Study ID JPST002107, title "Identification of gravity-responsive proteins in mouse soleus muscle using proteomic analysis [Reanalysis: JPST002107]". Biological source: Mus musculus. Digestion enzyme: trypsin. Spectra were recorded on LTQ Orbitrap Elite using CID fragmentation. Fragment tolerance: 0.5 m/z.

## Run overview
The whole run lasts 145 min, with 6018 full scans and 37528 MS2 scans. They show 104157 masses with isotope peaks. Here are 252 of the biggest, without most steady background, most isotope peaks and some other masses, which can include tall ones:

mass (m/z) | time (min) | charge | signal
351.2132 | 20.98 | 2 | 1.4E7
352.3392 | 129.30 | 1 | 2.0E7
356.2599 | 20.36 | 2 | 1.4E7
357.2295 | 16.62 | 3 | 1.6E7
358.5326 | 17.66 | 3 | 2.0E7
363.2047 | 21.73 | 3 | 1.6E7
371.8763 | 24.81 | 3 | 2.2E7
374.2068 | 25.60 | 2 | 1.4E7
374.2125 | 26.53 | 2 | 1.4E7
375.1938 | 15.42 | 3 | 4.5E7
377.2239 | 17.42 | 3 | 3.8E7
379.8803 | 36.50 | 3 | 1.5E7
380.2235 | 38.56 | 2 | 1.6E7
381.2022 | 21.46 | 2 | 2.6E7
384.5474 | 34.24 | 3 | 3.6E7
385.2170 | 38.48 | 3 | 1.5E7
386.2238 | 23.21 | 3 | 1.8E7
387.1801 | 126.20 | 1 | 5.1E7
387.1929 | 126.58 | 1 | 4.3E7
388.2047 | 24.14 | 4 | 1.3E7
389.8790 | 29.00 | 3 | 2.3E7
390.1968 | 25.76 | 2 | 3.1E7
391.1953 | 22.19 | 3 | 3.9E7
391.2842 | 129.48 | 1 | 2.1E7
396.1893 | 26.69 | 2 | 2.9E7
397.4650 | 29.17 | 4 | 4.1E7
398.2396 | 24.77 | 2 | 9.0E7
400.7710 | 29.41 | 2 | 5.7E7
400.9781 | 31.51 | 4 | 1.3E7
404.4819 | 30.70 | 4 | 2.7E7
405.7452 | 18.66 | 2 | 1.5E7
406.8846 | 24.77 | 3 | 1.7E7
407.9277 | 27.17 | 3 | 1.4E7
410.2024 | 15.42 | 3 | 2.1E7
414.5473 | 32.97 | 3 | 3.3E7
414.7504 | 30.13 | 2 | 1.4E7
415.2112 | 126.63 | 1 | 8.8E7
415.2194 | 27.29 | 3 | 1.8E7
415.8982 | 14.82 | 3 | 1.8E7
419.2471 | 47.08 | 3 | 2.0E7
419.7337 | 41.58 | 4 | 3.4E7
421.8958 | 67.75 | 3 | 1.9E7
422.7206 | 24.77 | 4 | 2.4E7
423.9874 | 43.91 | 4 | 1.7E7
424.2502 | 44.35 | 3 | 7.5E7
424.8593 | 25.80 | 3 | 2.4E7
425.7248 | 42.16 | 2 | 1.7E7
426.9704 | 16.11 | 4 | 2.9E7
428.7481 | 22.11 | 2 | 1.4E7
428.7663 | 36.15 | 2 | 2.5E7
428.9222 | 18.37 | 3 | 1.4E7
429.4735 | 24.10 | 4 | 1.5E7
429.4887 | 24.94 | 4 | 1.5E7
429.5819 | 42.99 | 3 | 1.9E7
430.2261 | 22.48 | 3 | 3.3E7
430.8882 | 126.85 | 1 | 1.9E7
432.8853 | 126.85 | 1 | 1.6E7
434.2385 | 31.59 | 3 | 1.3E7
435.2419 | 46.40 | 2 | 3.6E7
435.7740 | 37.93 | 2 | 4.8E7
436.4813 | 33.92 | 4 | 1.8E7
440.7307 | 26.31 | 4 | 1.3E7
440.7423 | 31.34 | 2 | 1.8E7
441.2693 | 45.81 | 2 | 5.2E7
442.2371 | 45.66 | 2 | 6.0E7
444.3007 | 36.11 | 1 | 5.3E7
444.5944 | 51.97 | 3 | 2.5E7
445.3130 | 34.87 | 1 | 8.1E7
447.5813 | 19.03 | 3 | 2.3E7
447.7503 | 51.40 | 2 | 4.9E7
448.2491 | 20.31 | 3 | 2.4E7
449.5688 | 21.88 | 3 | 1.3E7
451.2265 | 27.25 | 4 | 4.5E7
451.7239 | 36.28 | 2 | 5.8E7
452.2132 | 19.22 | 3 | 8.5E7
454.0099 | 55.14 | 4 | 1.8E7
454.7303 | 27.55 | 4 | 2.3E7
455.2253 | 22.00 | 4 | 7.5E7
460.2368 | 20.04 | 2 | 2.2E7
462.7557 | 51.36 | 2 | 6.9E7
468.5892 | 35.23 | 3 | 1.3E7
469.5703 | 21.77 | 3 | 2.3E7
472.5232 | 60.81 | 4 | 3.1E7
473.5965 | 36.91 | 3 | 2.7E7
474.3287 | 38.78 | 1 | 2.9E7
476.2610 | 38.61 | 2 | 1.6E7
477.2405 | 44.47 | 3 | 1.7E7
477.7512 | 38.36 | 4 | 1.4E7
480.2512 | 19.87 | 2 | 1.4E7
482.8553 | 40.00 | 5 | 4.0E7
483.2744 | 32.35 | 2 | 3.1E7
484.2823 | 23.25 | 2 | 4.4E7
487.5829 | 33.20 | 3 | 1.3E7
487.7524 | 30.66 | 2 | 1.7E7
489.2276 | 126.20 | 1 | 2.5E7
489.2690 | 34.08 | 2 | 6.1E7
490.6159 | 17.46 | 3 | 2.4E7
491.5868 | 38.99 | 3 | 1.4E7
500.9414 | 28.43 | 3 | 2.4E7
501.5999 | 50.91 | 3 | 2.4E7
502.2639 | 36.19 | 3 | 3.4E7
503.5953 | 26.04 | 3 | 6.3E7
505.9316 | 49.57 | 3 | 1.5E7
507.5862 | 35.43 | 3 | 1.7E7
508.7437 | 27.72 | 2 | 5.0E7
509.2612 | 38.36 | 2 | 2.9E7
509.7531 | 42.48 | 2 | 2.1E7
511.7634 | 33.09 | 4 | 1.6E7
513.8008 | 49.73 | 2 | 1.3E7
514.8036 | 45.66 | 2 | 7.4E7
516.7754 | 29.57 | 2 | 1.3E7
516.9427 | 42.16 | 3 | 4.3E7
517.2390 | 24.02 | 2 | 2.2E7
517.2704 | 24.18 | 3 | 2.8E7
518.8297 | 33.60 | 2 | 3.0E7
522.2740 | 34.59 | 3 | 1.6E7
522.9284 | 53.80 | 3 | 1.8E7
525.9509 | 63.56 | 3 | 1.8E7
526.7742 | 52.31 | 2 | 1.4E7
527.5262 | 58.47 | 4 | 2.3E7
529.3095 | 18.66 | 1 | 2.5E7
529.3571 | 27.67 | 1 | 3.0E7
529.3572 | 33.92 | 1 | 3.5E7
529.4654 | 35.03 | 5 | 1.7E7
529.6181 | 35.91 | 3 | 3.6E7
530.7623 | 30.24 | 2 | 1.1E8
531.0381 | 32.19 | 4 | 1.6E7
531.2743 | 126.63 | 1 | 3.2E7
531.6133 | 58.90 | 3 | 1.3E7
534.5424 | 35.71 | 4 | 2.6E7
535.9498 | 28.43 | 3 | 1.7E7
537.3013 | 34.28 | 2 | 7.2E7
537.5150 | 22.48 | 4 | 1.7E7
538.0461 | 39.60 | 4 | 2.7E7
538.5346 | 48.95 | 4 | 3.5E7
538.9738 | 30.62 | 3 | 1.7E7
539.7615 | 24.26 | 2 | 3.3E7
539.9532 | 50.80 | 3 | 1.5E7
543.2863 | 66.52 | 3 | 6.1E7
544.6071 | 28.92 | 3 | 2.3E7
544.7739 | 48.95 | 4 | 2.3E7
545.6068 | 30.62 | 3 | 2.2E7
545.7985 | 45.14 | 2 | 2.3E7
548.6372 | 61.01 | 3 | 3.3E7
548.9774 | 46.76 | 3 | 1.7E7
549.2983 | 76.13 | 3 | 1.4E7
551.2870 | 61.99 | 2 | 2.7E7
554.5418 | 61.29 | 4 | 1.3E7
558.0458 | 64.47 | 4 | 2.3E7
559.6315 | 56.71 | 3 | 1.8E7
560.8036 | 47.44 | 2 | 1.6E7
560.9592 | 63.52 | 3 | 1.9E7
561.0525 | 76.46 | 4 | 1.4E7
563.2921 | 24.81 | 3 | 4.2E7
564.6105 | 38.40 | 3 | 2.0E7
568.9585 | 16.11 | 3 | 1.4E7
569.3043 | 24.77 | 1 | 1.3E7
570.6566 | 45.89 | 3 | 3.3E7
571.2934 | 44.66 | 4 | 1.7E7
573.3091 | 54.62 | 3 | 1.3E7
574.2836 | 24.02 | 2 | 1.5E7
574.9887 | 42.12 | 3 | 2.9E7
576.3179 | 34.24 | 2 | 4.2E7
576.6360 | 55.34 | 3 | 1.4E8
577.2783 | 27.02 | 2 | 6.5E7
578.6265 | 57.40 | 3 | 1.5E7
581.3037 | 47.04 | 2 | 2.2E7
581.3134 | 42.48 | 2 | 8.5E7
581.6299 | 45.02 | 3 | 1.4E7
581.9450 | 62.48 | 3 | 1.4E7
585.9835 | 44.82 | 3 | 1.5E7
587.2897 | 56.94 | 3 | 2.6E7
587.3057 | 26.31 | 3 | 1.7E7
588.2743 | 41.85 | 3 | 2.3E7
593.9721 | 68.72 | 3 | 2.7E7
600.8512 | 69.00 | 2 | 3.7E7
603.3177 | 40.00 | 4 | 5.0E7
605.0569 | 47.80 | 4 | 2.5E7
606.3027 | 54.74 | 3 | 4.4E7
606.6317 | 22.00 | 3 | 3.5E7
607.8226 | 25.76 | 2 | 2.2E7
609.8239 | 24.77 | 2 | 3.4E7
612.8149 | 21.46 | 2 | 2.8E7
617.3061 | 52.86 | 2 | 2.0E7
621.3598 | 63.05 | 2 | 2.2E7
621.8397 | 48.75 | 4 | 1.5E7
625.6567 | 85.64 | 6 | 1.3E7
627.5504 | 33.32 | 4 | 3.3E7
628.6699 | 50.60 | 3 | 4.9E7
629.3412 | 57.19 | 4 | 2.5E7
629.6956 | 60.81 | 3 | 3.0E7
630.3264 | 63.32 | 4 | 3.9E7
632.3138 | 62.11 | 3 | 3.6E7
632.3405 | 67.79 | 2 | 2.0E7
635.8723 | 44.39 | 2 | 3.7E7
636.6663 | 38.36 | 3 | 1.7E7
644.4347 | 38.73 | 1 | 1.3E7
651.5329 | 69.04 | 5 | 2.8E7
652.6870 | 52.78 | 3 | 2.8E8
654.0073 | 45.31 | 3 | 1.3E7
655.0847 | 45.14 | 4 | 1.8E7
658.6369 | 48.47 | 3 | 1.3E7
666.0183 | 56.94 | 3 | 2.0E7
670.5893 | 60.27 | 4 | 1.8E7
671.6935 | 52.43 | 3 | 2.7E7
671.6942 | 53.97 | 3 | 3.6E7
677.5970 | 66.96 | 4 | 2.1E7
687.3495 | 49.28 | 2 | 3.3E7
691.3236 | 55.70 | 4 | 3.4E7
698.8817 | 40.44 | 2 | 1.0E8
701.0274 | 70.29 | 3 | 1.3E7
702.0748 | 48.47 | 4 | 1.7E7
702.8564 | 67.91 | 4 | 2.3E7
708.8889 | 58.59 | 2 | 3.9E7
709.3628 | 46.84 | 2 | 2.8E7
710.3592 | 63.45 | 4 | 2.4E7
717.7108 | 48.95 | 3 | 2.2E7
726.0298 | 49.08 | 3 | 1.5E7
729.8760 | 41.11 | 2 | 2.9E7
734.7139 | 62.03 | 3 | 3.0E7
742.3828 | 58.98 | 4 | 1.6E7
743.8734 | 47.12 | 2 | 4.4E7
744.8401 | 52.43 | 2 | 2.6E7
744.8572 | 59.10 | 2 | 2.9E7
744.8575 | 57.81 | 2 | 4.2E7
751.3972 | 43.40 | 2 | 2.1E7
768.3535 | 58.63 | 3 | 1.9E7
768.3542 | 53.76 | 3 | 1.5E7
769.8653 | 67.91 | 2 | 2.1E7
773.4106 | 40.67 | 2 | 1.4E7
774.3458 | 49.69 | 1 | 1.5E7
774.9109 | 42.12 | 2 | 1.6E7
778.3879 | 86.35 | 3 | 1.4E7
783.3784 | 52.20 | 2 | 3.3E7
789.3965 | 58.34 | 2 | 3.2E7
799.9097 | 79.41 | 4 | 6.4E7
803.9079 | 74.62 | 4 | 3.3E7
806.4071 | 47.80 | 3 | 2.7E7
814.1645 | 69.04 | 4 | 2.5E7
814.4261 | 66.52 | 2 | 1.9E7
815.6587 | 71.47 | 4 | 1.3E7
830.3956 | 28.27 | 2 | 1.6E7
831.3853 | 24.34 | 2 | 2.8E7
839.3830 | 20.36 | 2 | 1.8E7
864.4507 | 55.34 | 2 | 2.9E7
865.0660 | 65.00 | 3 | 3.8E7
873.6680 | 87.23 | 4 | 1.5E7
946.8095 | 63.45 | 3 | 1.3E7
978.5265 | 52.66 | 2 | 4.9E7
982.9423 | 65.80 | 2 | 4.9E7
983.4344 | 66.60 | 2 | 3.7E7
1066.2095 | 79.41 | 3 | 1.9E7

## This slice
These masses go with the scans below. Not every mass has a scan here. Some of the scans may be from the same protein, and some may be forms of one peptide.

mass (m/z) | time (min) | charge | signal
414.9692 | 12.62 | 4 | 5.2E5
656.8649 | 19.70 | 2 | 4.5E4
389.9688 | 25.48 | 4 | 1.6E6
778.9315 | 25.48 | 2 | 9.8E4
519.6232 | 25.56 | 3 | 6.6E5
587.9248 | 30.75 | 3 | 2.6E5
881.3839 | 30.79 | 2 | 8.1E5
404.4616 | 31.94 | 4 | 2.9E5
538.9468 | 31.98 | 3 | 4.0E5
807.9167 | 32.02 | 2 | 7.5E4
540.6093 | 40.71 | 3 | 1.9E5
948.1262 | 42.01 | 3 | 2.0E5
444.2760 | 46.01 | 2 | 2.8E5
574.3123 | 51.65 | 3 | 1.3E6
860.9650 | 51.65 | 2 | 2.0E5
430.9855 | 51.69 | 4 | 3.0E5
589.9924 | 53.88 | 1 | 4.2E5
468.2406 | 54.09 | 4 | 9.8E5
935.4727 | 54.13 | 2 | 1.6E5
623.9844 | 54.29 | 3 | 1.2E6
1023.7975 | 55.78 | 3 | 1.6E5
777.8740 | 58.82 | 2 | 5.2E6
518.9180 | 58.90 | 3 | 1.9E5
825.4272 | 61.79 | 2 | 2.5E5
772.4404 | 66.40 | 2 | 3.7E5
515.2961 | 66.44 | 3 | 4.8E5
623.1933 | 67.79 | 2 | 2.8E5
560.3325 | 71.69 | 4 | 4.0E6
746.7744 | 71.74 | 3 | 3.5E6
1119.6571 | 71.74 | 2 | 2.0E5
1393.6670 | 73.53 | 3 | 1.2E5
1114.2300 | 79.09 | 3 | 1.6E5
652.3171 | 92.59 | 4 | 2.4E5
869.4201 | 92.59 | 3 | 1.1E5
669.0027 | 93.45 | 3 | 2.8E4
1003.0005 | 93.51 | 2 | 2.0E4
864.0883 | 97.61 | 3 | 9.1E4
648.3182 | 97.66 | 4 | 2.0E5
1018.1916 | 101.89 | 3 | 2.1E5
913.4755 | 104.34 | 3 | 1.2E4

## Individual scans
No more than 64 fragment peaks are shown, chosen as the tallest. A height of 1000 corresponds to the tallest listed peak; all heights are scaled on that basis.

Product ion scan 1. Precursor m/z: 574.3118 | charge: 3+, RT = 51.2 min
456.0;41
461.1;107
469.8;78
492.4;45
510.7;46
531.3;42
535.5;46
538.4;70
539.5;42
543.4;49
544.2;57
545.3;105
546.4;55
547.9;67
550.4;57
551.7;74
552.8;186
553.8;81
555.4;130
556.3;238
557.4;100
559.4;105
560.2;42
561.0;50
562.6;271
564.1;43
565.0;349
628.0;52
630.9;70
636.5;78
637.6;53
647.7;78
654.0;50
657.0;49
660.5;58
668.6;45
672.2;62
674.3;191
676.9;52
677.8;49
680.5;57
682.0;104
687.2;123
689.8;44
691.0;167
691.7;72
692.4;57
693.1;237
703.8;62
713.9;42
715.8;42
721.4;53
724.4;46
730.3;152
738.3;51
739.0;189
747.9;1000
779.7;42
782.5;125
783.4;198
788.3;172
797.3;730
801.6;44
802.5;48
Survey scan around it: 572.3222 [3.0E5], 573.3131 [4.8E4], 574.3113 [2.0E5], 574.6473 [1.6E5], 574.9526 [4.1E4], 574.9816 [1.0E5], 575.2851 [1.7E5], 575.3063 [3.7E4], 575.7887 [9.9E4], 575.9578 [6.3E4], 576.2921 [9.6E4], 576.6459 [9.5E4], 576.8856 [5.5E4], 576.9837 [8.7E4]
Call: KVLSNMGAHFGGYLVK [99%]
Protein: Troponin T, slow skeletal muscle (Tnnt1, O88346)
Peak identities:
m/z 682.0: b13^2 or y13-H2O^2
m/z 691.0: y13^2
m/z 730.3: b7
m/z 783.4: y7
m/z 797.3: y15^2

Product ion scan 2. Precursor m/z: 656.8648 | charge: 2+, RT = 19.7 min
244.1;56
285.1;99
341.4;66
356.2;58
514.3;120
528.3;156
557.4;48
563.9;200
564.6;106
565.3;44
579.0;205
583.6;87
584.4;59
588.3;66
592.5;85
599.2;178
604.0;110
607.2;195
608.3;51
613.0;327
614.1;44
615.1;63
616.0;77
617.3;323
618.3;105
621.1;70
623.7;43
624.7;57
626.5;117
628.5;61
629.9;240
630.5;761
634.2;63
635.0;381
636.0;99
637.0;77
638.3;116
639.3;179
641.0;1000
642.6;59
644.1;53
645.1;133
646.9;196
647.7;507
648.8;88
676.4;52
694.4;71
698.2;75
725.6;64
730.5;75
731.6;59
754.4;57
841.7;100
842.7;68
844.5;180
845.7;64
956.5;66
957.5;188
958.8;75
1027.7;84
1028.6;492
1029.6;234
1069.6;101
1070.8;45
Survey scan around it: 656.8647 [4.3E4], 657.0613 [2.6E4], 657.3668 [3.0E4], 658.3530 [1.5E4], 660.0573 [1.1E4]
Call: VK(cam)AINAAGASEPK [55%]; (cam)-VKAINAAGASEPK [15%]
Protein: Myosin-binding protein C, slow-type (Mybpc1, A0A571BEN1), if the peptide is right
Peak identities (first sequence):
m/z 244.1: y2
m/z 285.1: b2
m/z 514.3: y5-NH3
m/z 565.3: b5-H2O
m/z 583.6: b5
m/z 588.3: y6
m/z 647.7: prec-H2O^2
m/z 725.6: b7
m/z 730.5: y8
m/z 844.5: y9
m/z 845.7: y9 iso1
m/z 957.5: y10
m/z 1028.6: y11
m/z 1029.6: y11 iso1
m/z 1069.6: b11
m/z 1070.8: b11 iso1

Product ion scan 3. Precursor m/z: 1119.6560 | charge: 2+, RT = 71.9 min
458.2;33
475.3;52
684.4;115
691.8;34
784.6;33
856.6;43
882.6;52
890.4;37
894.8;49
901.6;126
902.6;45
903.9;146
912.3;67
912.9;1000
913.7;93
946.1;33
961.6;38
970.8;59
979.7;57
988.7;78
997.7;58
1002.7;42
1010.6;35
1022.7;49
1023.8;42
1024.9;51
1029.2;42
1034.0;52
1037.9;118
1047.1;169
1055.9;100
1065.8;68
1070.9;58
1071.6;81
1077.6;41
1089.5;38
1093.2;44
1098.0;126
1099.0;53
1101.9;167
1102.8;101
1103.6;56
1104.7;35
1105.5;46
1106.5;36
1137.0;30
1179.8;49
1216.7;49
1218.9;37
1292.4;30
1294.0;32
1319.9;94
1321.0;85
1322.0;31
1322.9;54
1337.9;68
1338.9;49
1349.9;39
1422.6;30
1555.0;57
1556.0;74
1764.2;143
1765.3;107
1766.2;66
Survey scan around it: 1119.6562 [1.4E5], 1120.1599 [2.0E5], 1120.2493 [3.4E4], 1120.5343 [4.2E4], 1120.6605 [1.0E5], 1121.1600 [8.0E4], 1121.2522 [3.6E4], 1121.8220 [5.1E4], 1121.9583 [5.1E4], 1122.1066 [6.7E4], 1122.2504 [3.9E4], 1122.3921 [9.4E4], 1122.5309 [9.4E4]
Call: LSVDLRPLKITTPLTDQTVK [99%]
Protein: Myosin-binding protein C, slow-type (Mybpc1, A0A571BEN1)
Peak identities:
m/z 458.2: y4-NH3
m/z 475.3: y4
m/z 684.4: b6
m/z 894.8: b8
m/z 901.6: y8
m/z 902.6: y8 iso1
m/z 903.9: y16-H2O^2
m/z 912.9: y16^2
m/z 1002.7: y9
m/z 1022.7: b9
m/z 1047.1: b19^2
m/z 1216.7: y11
m/z 1218.9: b11-H2O
m/z 1319.9: b12-H2O
m/z 1321.0: b12-H2O iso1
m/z 1337.9: b12
m/z 1338.9: b12 iso1
m/z 1555.0: y14
m/z 1764.2: b16
m/z 1765.3: b16 iso1

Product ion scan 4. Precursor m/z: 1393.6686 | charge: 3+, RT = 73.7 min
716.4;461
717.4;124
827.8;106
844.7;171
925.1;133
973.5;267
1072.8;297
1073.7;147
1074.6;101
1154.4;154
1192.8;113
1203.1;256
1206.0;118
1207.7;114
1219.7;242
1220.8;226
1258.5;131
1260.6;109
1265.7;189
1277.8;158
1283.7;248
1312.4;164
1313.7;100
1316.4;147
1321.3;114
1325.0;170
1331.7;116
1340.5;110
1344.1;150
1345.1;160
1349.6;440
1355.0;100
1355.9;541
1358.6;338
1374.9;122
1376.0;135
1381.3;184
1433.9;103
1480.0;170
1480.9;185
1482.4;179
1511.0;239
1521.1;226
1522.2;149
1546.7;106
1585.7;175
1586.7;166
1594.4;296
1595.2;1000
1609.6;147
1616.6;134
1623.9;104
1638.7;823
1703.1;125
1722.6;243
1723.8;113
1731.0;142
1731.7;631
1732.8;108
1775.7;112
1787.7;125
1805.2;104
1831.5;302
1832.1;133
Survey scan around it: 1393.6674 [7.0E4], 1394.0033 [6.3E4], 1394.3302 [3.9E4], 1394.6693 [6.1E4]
Call: DSEWSLGESPAGGEEQDKQNAN(deam)SQLSTLFVEKPQTGSVK [30%]; DSEWSLGESPAGGEEQDKQ(deam)NANSQLSTLFVEKPQTGSVK [25%]; DSEWSLGESPAGGEEQDKQN(deam)ANSQLSTLFVEKPQTGSVK [15%]; DSEWSLGESPAGGEEQ(deam)DKQNANSQLSTLFVEKPQTGSVK [10%]
Protein: a variant or close relative of Myosin-binding protein C, slow-type (Mybpc1, A0A571BEN1), if the peptide is right
Peak identities (first sequence):
m/z 716.4: y7
m/z 717.4: y7 iso1
m/z 844.7: y8
m/z 925.1: y17^2
m/z 973.5: y9 or b9-H2O
m/z 1072.8: y10
m/z 1073.7: y10 iso1
m/z 1203.1: y22^2
m/z 1219.7: y11
m/z 1220.8: y11 iso1
m/z 1260.6: y23^2
m/z 1321.3: b25-H2O^2
m/z 1325.0: y24^2
m/z 1433.9: y13
m/z 1480.9: b28^2
m/z 1482.4: y27^2
m/z 1511.0: y28^2
m/z 1521.1: y14
m/z 1522.2: y14 iso1
m/z 1546.7: y29^2
m/z 1595.2: y30^2
m/z 1638.7: y31^2
m/z 1703.1: y32^2
m/z 1731.7: y33^2
m/z 1831.5: y35^2

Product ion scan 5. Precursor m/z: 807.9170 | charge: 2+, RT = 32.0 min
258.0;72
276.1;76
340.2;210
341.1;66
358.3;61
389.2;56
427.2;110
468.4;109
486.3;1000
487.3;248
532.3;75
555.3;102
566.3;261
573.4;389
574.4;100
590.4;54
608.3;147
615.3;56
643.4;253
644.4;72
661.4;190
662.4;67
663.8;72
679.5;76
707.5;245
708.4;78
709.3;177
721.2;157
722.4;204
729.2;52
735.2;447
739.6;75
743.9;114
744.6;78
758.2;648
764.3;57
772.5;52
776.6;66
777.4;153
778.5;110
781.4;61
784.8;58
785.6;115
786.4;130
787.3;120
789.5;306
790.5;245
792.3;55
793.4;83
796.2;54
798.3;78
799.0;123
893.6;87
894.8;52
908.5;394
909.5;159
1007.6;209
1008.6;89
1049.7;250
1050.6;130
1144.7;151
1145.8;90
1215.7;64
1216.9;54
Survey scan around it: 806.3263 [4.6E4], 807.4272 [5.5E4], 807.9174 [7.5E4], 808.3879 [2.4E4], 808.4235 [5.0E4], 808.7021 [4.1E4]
Call: TGLQAHVWRPGAGHQ [99%]
Protein: Synaptopodin 2-like protein (Synpo2l, Q8BWB1)
Peak identities:
m/z 566.3: y6
m/z 590.4: b6-H2O
m/z 608.3: b6
m/z 679.5: a7
m/z 707.5: b7
m/z 708.4: b7 iso1
m/z 722.4: y7
m/z 735.2: b14^2
m/z 799.0: prec-H2O^2
m/z 893.6: b8
m/z 908.5: y8
m/z 909.5: y8 iso1
m/z 1007.6: y9
m/z 1008.6: y9 iso1
m/z 1049.7: b9
m/z 1050.6: b9 iso1
m/z 1144.7: y10
m/z 1145.8: y10 iso1
m/z 1215.7: y11
m/z 1216.9: y11 iso1

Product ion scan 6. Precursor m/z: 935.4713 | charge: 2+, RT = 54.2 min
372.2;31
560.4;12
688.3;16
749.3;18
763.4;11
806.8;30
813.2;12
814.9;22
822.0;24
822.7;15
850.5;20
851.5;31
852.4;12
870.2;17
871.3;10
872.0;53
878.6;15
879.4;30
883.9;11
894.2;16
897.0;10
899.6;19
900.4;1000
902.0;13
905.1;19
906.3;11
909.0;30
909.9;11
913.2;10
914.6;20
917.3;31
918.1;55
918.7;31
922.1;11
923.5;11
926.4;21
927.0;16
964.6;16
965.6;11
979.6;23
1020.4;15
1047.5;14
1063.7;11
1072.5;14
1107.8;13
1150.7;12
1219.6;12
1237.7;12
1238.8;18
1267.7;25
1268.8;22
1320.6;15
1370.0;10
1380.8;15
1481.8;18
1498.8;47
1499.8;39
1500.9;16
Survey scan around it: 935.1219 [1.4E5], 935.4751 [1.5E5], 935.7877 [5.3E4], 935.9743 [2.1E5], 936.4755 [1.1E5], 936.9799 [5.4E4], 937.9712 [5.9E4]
Call: LNFDLC(cam)KETTFEPKK [90%]; NQENFSSVLYKENLGK [5%]
Protein: Myosin-binding protein C, slow-type (Mybpc1, A0A571BEN1)
Peak identities (first sequence):
m/z 372.2: y3
m/z 822.0: y13^2
m/z 979.6: y8
m/z 1267.7: y10
m/z 1268.8: y10 iso1
m/z 1498.8: b12
m/z 1499.8: b12 iso1

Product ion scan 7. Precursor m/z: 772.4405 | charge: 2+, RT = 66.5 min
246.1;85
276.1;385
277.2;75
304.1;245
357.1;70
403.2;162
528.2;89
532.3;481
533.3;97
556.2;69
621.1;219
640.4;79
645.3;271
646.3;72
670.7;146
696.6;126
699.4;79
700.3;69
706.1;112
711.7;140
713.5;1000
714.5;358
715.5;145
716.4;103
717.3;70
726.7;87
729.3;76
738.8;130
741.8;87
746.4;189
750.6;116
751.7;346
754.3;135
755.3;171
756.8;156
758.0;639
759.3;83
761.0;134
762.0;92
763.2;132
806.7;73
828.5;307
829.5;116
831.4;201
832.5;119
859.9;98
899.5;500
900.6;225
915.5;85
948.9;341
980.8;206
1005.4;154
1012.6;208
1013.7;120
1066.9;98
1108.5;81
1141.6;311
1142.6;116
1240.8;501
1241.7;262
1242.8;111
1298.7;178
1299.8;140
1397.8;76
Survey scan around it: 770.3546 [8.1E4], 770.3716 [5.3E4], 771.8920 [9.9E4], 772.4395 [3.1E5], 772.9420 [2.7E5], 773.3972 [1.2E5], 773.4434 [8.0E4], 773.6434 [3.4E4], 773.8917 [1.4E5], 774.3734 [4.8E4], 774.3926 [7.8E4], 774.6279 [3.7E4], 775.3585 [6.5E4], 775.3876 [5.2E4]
Call: RM(ox)KPGNAGAIKTGVK [95%]
Protein: CST complex subunit CTC1 (Ctc1, Q5SUQ9)
Peak identities:
m/z 246.1: y2
m/z 276.1: a2
m/z 304.1: b2
m/z 532.3: y5
m/z 533.3: y5 iso1
m/z 621.1: y13^2
m/z 645.3: y6
m/z 646.3: y6 iso1
m/z 716.4: y7
m/z 754.3: b7-NH3
m/z 828.5: b8
m/z 829.5: b8 iso1
m/z 899.5: b9
m/z 900.6: b9 iso1
m/z 1012.6: b10
m/z 1013.7: b10 iso1
m/z 1240.8: y13
m/z 1241.7: b12
m/z 1242.8: b12 iso1
m/z 1298.7: b13
m/z 1299.8: b13 iso1
m/z 1397.8: b14

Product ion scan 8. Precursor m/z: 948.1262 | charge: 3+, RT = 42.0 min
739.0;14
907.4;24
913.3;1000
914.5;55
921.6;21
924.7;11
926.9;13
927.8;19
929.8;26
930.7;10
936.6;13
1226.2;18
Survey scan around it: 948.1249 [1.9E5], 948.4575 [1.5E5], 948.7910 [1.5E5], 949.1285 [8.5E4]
Call: HTLIIEGATKADSAEYSAM(ox)TTGGQSSAK with an M+1 precursor [60%]
Protein: Myosin-binding protein C, slow-type (Mybpc1, A0A571BEN1), if the peptide is right
Peak identities:
m/z 929.8: b18^2

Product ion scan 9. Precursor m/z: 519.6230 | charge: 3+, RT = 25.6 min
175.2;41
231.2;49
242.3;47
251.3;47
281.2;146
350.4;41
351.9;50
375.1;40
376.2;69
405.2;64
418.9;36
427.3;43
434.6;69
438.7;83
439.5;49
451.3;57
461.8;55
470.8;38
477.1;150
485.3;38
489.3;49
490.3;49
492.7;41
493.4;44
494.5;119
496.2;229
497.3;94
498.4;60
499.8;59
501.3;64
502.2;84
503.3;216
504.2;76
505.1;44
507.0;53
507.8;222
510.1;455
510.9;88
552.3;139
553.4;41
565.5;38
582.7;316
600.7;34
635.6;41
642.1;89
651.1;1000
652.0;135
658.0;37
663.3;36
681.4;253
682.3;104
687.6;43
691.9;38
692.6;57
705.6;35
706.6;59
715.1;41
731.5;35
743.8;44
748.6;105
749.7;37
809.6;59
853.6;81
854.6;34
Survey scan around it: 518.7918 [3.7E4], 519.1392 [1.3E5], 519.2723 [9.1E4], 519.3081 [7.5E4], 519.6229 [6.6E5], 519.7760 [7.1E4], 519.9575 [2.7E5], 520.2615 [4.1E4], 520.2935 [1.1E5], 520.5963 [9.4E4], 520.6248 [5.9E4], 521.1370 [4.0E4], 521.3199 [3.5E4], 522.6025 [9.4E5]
Call: AGKHLQLKETFER [99%]
Protein: Myosin-binding protein C, slow-type (Mybpc1, A0A571BEN1)
Peak identities:
m/z 175.2: y1
m/z 376.2: b4-H2O
m/z 405.2: y6^2
m/z 438.7: b8^2
m/z 451.3: y3
m/z 477.1: y11^3
m/z 494.5: b9-H2O^2
m/z 496.2: y12^3
m/z 503.3: b9^2
m/z 552.3: y4
m/z 553.4: y4 iso1
m/z 582.7: y9^2
m/z 642.1: y10-H2O^2
m/z 651.1: y10^2
m/z 663.3: y5-H2O
m/z 681.4: y5
m/z 682.3: y5 iso1
m/z 715.1: y11^2
m/z 748.6: b7
m/z 749.7: b7 iso1
m/z 809.6: y6

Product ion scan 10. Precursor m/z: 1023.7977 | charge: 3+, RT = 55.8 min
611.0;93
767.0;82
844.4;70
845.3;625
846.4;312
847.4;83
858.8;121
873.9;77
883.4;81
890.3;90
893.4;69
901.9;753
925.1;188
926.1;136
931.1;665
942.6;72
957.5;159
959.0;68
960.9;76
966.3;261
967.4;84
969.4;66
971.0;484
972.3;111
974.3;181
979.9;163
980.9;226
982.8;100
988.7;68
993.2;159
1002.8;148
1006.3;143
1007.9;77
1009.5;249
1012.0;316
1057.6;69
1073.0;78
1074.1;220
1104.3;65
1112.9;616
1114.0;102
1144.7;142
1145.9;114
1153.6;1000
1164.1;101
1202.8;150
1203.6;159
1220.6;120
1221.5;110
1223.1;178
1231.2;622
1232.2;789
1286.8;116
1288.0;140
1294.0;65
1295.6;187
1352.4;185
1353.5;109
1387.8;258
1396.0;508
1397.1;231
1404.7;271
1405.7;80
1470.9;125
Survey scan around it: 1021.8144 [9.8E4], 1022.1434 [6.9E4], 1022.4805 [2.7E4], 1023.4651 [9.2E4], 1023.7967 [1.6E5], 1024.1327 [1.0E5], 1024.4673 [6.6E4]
Call: MFSNQGVC(cam)TLEIRKPSPYDGGTYC(cam)C(cam)K with an M+1 precursor [55%]; MFSNQGVC(cam)TLEIR(cit)KPSPYDGGTYC(cam)C(cam)K [10%]
Protein: Myosin-binding protein C, slow-type (Mybpc1, A0A571BEN1), if the peptide is right
Peak identities (first sequence):
m/z 767.0: y13^2
m/z 845.3: y7
m/z 846.4: y7 iso1
m/z 925.1: b16^2
m/z 931.1: y24^3
m/z 966.3: y16^2
m/z 979.9: y25^3
m/z 1073.0: y18^2
m/z 1112.9: b19^2
m/z 1202.8: y20^2
m/z 1220.6: y10
m/z 1221.5: y10 iso1
m/z 1231.2: y21^2
m/z 1295.6: y22^2
m/z 1352.4: y23^2
m/z 1396.0: y24^2
m/z 1404.7: y12
m/z 1405.7: y12 iso1

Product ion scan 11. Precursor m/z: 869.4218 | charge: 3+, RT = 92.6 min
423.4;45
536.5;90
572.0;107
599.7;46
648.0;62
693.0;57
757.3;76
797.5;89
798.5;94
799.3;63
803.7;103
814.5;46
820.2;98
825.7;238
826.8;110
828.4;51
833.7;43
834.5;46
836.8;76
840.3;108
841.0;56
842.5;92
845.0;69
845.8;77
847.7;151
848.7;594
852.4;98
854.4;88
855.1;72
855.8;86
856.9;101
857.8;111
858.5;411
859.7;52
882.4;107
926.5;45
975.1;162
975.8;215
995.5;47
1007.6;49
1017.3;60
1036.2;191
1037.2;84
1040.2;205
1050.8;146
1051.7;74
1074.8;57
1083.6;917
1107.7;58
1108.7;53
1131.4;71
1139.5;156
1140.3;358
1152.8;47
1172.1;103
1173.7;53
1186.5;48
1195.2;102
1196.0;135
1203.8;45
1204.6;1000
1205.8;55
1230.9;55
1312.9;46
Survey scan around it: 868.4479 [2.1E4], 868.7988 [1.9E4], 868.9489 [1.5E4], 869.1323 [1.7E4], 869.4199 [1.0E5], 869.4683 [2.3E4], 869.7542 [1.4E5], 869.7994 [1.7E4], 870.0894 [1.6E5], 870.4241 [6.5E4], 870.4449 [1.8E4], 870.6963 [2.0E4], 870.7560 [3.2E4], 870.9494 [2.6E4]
Call: AQELSEWIHQLESEKFDLM(ox)EK [99%]
Protein: Troponin T, slow skeletal muscle (Tnnt1, O88346)
Peak identities:
m/z 536.5: y4
m/z 572.0: y9^2
m/z 693.0: y11^2
m/z 798.5: y6
m/z 825.7: y13^2
m/z 882.4: y14^2
m/z 926.5: y7
m/z 975.1: y15^2
m/z 1036.2: b17^2
m/z 1139.5: y18^2
m/z 1195.2: y19-H2O^2

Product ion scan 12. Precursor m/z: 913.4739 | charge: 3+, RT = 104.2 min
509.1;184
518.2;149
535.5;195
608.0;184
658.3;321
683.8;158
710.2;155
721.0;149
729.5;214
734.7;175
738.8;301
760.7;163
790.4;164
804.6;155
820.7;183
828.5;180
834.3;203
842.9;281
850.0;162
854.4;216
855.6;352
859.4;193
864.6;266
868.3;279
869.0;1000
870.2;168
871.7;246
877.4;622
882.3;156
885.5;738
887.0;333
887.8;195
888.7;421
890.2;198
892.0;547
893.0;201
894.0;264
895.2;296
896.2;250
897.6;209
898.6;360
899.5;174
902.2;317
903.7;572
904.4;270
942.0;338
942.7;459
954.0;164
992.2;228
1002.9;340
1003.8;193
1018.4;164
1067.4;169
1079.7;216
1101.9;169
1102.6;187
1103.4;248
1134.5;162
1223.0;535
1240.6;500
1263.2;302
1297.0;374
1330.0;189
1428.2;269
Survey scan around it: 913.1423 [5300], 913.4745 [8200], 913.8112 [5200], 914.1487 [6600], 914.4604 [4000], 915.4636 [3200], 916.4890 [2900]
Call: GQLTIDQVFPYPSVLSEEQAQFLK with an M+1 precursor [25%]; GQLTIDQVFPYPSVLSEEQ(deam)AQFLK [15%]
Protein: Very long-chain specific acyl-CoA dehydrogenase, mitochondrial (Acadvl, P50544), if the peptide is right
Peak identities (first sequence):
m/z 535.5: y4
m/z 738.8: y13^2
m/z 855.6: b8
m/z 864.6: b16-H2O^2
m/z 942.0: y16^2
m/z 1002.9: b18^2
m/z 1079.7: y9
m/z 1101.9: b20^2

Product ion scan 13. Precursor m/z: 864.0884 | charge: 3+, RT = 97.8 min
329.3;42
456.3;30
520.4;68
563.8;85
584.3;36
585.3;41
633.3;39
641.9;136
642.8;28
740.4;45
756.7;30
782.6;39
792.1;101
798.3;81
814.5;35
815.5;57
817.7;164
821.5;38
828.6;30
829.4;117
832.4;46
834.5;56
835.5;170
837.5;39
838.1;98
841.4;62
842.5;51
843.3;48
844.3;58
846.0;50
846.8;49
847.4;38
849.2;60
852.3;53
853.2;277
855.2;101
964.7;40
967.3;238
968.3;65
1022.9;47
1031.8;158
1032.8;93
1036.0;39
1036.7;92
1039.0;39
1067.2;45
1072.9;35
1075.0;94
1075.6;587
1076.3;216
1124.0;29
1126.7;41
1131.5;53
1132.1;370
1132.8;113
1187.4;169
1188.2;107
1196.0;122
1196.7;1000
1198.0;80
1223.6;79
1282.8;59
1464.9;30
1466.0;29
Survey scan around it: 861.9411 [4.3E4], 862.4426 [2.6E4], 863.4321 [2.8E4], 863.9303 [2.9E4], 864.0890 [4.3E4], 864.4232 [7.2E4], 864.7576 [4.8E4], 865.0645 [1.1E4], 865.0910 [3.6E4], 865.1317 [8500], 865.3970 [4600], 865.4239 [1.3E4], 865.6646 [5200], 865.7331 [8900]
Relative to scan 11, the neutral mass is about 16.00 Da lighter. Recurring here: that scan's b17^2. Shifted by that mass, divided by the ion's charge: scan 11's y6 to 782.6, y9^2 to 563.8, y13^2 to 817.7, y15^2 to 967.3, y18^2 to 1131.5.
Call: AQELSEWIHQLESEKFDLMEK [99%]
Protein: Troponin T, slow skeletal muscle (Tnnt1, O88346)
Peak identities:
m/z 329.3: b3
m/z 563.8: y9^2
m/z 782.6: y6
m/z 817.7: y13^2
m/z 844.3: b7
m/z 967.3: y15^2
m/z 1031.8: y16^2
m/z 1036.0: b17^2
m/z 1075.0: y17^2
m/z 1126.7: y9
m/z 1131.5: y18^2
m/z 1187.4: y19-H2O^2 or y19-NH3^2
m/z 1196.0: y19^2

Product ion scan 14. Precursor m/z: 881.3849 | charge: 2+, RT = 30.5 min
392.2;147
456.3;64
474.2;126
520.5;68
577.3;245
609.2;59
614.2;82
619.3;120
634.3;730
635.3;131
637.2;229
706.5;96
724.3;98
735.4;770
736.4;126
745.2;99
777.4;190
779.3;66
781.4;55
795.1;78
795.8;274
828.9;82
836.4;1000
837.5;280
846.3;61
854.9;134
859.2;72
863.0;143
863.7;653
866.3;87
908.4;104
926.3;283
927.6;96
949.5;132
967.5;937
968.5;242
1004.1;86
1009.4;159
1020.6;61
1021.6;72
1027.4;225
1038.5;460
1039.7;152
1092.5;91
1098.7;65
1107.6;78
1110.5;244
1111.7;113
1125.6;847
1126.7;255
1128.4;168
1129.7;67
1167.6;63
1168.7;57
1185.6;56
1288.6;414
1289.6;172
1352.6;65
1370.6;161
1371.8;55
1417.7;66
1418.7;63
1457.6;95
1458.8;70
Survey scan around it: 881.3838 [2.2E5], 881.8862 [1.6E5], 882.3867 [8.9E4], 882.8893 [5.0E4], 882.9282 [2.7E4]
Call: ADSAEYSAMTTGGQSSAK [99%]
Protein: Myosin-binding protein C, slow-type (Mybpc1, A0A571BEN1)
Peak identities:
m/z 392.2: y4
m/z 456.3: b5-H2O
m/z 474.2: b5
m/z 577.3: y6
m/z 609.2: a6
m/z 619.3: b6-H2O
m/z 634.3: y7
m/z 635.3: y7 iso1
m/z 637.2: b6
m/z 724.3: b7
m/z 735.4: y8
m/z 736.4: y8 iso1
m/z 777.4: b8-H2O
m/z 836.4: y9
m/z 837.5: y9 iso1
m/z 908.4: b9-H2O
m/z 926.3: b9
m/z 949.5: y10-H2O
m/z 967.5: y10
m/z 968.5: y10 iso1
m/z 1009.4: b10-H2O
m/z 1020.6: y11-H2O
m/z 1021.6: y11-NH3
m/z 1027.4: b10
m/z 1038.5: y11
m/z 1039.7: y11 iso1
m/z 1107.6: y12-H2O
m/z 1110.5: b11-H2O
m/z 1125.6: y12
m/z 1126.7: y12 iso1
m/z 1128.4: b11
m/z 1167.6: b12-H2O
m/z 1168.7: b12-H2O iso1
m/z 1185.6: b12
m/z 1288.6: y13
m/z 1289.6: y13 iso1
m/z 1352.6: b14-H2O
m/z 1370.6: b14
m/z 1371.8: b14 iso1
m/z 1417.7: y14
m/z 1418.7: y14 iso1
m/z 1457.6: b15
m/z 1458.8: b15 iso1

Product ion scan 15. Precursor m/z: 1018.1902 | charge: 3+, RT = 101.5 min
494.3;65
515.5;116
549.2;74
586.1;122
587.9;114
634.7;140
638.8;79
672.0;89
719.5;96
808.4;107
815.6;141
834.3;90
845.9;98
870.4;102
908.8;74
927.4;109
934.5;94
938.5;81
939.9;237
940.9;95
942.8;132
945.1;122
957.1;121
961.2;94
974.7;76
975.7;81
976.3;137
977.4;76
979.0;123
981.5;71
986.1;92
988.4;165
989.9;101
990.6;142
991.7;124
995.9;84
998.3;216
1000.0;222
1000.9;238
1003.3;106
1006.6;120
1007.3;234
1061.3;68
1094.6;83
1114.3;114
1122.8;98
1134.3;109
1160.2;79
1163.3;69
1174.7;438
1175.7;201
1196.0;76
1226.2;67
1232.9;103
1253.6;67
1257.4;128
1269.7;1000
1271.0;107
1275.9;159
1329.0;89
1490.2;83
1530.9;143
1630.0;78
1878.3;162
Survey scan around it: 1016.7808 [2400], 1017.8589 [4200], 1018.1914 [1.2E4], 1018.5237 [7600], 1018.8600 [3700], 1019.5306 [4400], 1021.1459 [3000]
Call: LVIANALIEDEGEYVFTPDAYNVPLSAK with an M+1 precursor [40%]; LVIAN(deam)ALIEDEGEYVFTPDAYNVPLSAK [20%]; LVIANALIEDEGEYVFTPDAYN(deam)VPLSAK [5%]
Protein: Myosin-binding protein C, slow-type (Mybpc1, A0A571BEN1), if the peptide is right
Peak identities (first sequence):
m/z 494.3: b5-NH3
m/z 515.5: y5
m/z 587.9: y11^2
m/z 638.8: y12^2
m/z 815.6: b15^2
m/z 834.3: y15-H2O^2
m/z 939.9: b17^2
m/z 988.4: b18^2
m/z 1000.9: y18^2
m/z 1122.8: y20^2
m/z 1174.7: y11
m/z 1175.7: y11 iso1
m/z 1275.9: y12
m/z 1530.9: b14
m/z 1630.0: b15

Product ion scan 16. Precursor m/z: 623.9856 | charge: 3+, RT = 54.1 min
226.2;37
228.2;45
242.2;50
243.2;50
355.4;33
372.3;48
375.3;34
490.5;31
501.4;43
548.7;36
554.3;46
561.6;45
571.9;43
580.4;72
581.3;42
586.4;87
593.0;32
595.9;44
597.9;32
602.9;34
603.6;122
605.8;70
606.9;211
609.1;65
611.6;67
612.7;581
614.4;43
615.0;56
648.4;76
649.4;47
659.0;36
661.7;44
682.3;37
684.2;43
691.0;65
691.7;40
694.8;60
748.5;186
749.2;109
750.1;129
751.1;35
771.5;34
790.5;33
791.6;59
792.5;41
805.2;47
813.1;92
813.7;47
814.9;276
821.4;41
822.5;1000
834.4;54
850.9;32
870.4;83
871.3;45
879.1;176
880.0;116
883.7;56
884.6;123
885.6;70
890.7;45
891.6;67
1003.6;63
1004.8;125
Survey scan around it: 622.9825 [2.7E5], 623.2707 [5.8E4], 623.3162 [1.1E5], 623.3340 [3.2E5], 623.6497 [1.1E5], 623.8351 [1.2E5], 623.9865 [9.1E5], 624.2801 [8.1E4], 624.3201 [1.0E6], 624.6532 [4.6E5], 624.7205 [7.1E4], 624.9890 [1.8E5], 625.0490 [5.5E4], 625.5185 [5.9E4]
Call: LNFDLC(cam)KETTFEPKK [99%]
Protein: Myosin-binding protein C, slow-type (Mybpc1, A0A571BEN1)
Peak identities:
m/z 228.2: b2
m/z 372.3: y3
m/z 501.4: y4
m/z 561.6: b9^2
m/z 586.4: b5-NH3 or y14^3
m/z 603.6: b5 or b10-NH3^2
m/z 648.4: y5
m/z 691.0: y11^2
m/z 748.5: y12^2
m/z 750.1: b12^2
m/z 813.1: y13-H2O^2
m/z 870.4: y14-H2O^2 or y14-NH3^2
m/z 879.1: y14^2
m/z 891.6: b7

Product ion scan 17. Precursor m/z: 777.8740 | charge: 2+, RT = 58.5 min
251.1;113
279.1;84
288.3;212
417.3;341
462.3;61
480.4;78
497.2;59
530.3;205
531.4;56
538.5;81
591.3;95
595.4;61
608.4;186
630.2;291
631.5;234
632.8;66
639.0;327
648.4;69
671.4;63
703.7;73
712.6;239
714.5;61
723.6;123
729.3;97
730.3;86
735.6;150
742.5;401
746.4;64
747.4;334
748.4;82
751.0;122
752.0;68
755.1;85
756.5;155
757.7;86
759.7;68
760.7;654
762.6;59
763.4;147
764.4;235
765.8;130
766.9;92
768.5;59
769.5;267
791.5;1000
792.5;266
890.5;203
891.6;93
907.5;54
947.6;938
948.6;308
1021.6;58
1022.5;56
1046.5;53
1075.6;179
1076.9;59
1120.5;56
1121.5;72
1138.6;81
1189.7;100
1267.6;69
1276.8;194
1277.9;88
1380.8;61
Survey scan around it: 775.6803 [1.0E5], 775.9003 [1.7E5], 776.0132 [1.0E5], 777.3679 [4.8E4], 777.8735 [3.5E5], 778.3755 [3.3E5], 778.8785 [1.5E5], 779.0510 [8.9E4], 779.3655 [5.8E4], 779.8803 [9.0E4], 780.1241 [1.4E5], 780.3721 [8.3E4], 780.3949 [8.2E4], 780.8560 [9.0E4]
Call: MFSNQGVC(cam)TLEIR [99%]
Protein: Myosin-binding protein C, slow-type (Mybpc1, A0A571BEN1)
Peak identities:
m/z 251.1: a2
m/z 279.1: b2
m/z 288.3: y2
m/z 417.3: y3
m/z 462.3: b4-H2O
m/z 480.4: b4
m/z 530.3: y4
m/z 531.4: y4 iso1
m/z 538.5: y9^2
m/z 591.3: b5-NH3
m/z 595.4: y10^2
m/z 608.4: b5
m/z 631.5: y5
m/z 639.0: y11^2
m/z 648.4: b6-NH3
m/z 712.6: y12^2
m/z 746.4: b7-H2O
m/z 747.4: b7-NH3
m/z 748.4: b7-NH3 iso1
m/z 764.4: b7
m/z 791.5: y6
m/z 792.5: y6 iso1
m/z 890.5: y7
m/z 891.6: y7 iso1
m/z 907.5: b8-NH3
m/z 947.6: y8
m/z 948.6: y8 iso1
m/z 1075.6: y9
m/z 1120.5: b10-H2O
m/z 1121.5: b10-NH3
m/z 1138.6: b10
m/z 1189.7: y10
m/z 1267.6: b11
m/z 1276.8: y11
m/z 1277.9: y11 iso1
m/z 1380.8: b12

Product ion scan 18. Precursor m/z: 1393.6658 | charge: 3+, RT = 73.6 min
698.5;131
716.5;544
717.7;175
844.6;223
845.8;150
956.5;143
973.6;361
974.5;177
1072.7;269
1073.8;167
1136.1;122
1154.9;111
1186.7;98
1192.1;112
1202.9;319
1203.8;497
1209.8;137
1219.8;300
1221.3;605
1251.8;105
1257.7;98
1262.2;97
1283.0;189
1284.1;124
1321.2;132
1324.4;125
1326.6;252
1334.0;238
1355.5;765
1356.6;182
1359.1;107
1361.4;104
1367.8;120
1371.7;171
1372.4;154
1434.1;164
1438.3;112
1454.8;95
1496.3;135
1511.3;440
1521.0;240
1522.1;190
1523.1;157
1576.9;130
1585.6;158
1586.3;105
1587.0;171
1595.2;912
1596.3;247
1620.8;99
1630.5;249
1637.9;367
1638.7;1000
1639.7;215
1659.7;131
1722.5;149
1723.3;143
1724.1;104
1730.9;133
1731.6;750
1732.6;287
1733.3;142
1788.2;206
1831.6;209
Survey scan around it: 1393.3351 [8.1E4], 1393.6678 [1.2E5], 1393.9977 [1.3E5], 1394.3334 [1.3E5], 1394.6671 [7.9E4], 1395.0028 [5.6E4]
Call: DSEWSLGESPAGGEEQDKQNANSQLSTLFVEKPQTGSVK with an M+1 precursor [35%]; DSEWSLGESPAGGEEQDKQN(deam)ANSQLSTLFVEKPQTGSVK [15%]; DSEWSLGESPAGGEEQDKQNAN(deam)SQLSTLFVEKPQTGSVK [15%]; DSEWSLGESPAGGEEQDKQ(deam)NANSQLSTLFVEKPQTGSVK [10%]
Protein: a variant or close relative of Myosin-binding protein C, slow-type (Mybpc1, A0A571BEN1), if the peptide is right
Peak identities (first sequence):
m/z 716.5: y7
m/z 844.6: y8
m/z 973.6: y9
m/z 974.5: y9 iso1
m/z 1072.7: y10
m/z 1073.8: y10 iso1
m/z 1202.9: y22^2
m/z 1219.8: y11
m/z 1221.3: y35^3
m/z 1283.0: b36^3 or y36^3
m/z 1324.4: y24^2
m/z 1355.5: y38^3
m/z 1521.0: y14
m/z 1522.1: y14 iso1
m/z 1637.9: y31^2
m/z 1659.7: b16
m/z 1730.9: y33^2

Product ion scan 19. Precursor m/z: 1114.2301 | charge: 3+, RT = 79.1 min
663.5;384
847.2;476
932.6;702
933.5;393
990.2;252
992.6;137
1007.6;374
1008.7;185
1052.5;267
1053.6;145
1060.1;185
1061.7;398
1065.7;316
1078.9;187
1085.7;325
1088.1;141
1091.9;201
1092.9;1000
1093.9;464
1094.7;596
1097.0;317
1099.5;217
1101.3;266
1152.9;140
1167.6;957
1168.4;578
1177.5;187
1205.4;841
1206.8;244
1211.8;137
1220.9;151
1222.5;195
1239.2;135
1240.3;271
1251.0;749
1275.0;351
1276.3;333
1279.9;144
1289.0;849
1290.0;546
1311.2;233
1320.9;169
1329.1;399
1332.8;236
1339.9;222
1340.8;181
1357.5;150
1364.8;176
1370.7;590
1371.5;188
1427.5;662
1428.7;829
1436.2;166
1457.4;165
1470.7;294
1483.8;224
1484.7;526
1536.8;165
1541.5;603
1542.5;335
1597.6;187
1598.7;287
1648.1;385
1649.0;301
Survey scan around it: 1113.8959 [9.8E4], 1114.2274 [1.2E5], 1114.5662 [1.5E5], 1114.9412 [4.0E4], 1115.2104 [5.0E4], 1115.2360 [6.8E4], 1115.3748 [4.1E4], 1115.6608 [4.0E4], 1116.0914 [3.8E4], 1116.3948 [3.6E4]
Call: none found

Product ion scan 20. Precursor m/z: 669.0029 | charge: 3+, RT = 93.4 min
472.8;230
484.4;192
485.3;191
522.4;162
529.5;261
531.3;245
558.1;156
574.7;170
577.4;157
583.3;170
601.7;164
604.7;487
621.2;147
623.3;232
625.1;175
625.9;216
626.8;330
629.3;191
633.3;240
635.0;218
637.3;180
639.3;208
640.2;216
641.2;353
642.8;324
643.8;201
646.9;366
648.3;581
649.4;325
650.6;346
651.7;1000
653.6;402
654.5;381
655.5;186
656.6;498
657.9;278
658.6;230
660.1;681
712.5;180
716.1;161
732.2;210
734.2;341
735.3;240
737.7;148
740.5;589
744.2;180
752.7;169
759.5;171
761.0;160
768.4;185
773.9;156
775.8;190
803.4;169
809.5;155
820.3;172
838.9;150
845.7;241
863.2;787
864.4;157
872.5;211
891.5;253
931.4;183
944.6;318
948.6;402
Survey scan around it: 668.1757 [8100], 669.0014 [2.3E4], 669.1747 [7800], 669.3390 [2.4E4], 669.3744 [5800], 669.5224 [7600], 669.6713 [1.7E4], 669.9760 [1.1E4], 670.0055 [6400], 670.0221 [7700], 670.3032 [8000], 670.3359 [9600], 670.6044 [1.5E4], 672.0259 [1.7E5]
Call: TN(deam)ATITELVIGNEYYFR [90%]
Protein: Myosin-binding protein C, slow-type (Mybpc1, A0A571BEN1)
Peak identities:
m/z 484.4: b5-H2O
m/z 529.5: b10^2
m/z 531.3: y8^2
m/z 558.1: b11^2
m/z 752.7: y12^2
m/z 759.5: y5-H2O
m/z 761.0: b14^2
m/z 891.5: y6
m/z 944.6: b9
m/z 948.6: y7

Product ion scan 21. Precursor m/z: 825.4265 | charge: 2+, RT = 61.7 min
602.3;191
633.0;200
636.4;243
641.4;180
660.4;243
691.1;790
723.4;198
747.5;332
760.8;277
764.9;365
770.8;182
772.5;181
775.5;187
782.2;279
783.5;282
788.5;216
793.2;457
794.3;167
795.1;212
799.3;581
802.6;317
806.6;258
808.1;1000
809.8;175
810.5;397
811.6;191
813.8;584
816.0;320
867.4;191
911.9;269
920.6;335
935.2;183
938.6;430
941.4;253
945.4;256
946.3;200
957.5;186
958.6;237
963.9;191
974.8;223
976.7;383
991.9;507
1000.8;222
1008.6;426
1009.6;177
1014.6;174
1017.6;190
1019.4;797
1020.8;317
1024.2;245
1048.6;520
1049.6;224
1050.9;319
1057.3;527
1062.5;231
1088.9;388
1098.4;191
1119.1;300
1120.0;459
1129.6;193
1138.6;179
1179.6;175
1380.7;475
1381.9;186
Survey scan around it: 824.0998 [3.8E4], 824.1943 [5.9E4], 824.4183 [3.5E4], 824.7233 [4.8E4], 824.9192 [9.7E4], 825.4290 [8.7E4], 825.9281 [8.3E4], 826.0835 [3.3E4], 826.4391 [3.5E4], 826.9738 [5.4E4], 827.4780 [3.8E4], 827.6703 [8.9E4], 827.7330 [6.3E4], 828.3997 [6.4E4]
Call: (cam)-VLSNMGAHFGGYLVK [65%]
Protein: Troponin T, slow skeletal muscle (Tnnt1, O88346), if the peptide is right
Peak identities:
m/z 602.3: b5
m/z 636.4: y6
m/z 641.4: b6-H2O
m/z 691.1: y13^2
m/z 747.5: y14^2
m/z 783.5: y7
m/z 867.4: b8
m/z 920.6: y8
m/z 1014.6: b9
m/z 1048.6: y10
m/z 1049.6: y10 iso1
m/z 1179.6: y11
m/z 1380.7: y13
m/z 1381.9: y13 iso1

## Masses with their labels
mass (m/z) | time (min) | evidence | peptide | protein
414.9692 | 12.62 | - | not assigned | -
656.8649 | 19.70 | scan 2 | VK(cam)AINAAGASEPK (uncertain) | Mybpc1, if the peptide is right
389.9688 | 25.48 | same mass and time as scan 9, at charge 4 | AGKHLQLKETFER | Mybpc1
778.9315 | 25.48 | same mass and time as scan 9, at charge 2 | AGKHLQLKETFER | Mybpc1
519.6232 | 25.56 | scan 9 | AGKHLQLKETFER | Mybpc1
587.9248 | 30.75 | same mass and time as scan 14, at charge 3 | ADSAEYSAMTTGGQSSAK | Mybpc1
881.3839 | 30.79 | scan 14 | ADSAEYSAMTTGGQSSAK | Mybpc1
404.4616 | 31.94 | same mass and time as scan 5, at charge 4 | TGLQAHVWRPGAGHQ | Synpo2l
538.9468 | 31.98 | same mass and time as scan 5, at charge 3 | TGLQAHVWRPGAGHQ | Synpo2l
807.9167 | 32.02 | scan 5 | TGLQAHVWRPGAGHQ | Synpo2l
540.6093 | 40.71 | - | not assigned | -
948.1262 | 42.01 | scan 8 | HTLIIEGATKADSAEYSAM(ox)TTGGQSSAK with an M+1 precursor (uncertain) | Mybpc1, if the peptide is right
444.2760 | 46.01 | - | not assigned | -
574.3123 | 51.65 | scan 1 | KVLSNMGAHFGGYLVK | Tnnt1
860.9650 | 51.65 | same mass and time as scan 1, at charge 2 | KVLSNMGAHFGGYLVK | Tnnt1
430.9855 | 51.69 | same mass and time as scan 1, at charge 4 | KVLSNMGAHFGGYLVK | Tnnt1
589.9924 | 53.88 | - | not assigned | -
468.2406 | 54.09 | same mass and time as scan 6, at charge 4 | LNFDLC(cam)KETTFEPKK | Mybpc1
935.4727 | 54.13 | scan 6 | LNFDLC(cam)KETTFEPKK | Mybpc1
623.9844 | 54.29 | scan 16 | LNFDLC(cam)KETTFEPKK | Mybpc1
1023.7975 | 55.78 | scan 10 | MFSNQGVC(cam)TLEIRKPSPYDGGTYC(cam)C(cam)K with an M+1 precursor (uncertain) | Mybpc1, if the peptide is right
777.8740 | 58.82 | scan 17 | MFSNQGVC(cam)TLEIR | Mybpc1
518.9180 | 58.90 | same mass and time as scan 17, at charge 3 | MFSNQGVC(cam)TLEIR | Mybpc1
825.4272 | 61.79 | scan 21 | (cam)-VLSNMGAHFGGYLVK (uncertain) | Tnnt1, if the peptide is right
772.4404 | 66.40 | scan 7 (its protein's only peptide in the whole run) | RM(ox)KPGNAGAIKTGVK | Ctc1 (rests on one peptide)
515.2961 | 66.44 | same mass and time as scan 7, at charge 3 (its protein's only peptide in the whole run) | RM(ox)KPGNAGAIKTGVK | Ctc1 (rests on one peptide)
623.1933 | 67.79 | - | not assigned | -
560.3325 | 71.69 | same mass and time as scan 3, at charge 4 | LSVDLRPLKITTPLTDQTVK | Mybpc1
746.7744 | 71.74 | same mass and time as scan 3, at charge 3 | LSVDLRPLKITTPLTDQTVK | Mybpc1
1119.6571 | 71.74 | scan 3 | LSVDLRPLKITTPLTDQTVK | Mybpc1
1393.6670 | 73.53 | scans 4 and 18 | DSEWSLGESPAGGEEQDKQNANSQLSTLFVEKPQTGSVK with an M+1 precursor (only a guess) | a variant or close relative of Mybpc1, if the peptide is right
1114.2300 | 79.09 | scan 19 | not assigned | -
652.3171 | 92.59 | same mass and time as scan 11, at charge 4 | AQELSEWIHQLESEKFDLM(ox)EK | Tnnt1
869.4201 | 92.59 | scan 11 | AQELSEWIHQLESEKFDLM(ox)EK | Tnnt1
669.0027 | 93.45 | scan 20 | TN(deam)ATITELVIGNEYYFR | Mybpc1
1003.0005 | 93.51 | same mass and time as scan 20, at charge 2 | TN(deam)ATITELVIGNEYYFR | Mybpc1
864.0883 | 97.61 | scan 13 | AQELSEWIHQLESEKFDLMEK | Tnnt1
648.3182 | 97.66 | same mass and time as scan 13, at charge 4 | AQELSEWIHQLESEKFDLMEK | Tnnt1
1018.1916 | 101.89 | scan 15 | LVIANALIEDEGEYVFTPDAYNVPLSAK with an M+1 precursor (only a guess) | Mybpc1, if the peptide is right
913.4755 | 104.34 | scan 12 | GQLTIDQVFPYPSVLSEEQAQFLK with an M+1 precursor (only a guess) | Acadvl, if the peptide is right

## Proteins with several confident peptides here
- Scans 1, 11 and 13: 2 peptides of Troponin T, slow skeletal muscle (Tnnt1, O88346). These scans cover residues 152-167 and 207-227 of its 262 residues. Scan 21 may belong here too.
- Scans 3, 6, 9, 14, 16, 17 and 20: 6 peptides of Myosin-binding protein C, slow-type (Mybpc1, A0A571BEN1). These scans cover residues 93-105, 395-432, 656-670, 957-973 and 1064-1076 of its 1139 residues. Scans 2, 4, 8, 10, 15 and 18 may belong here too.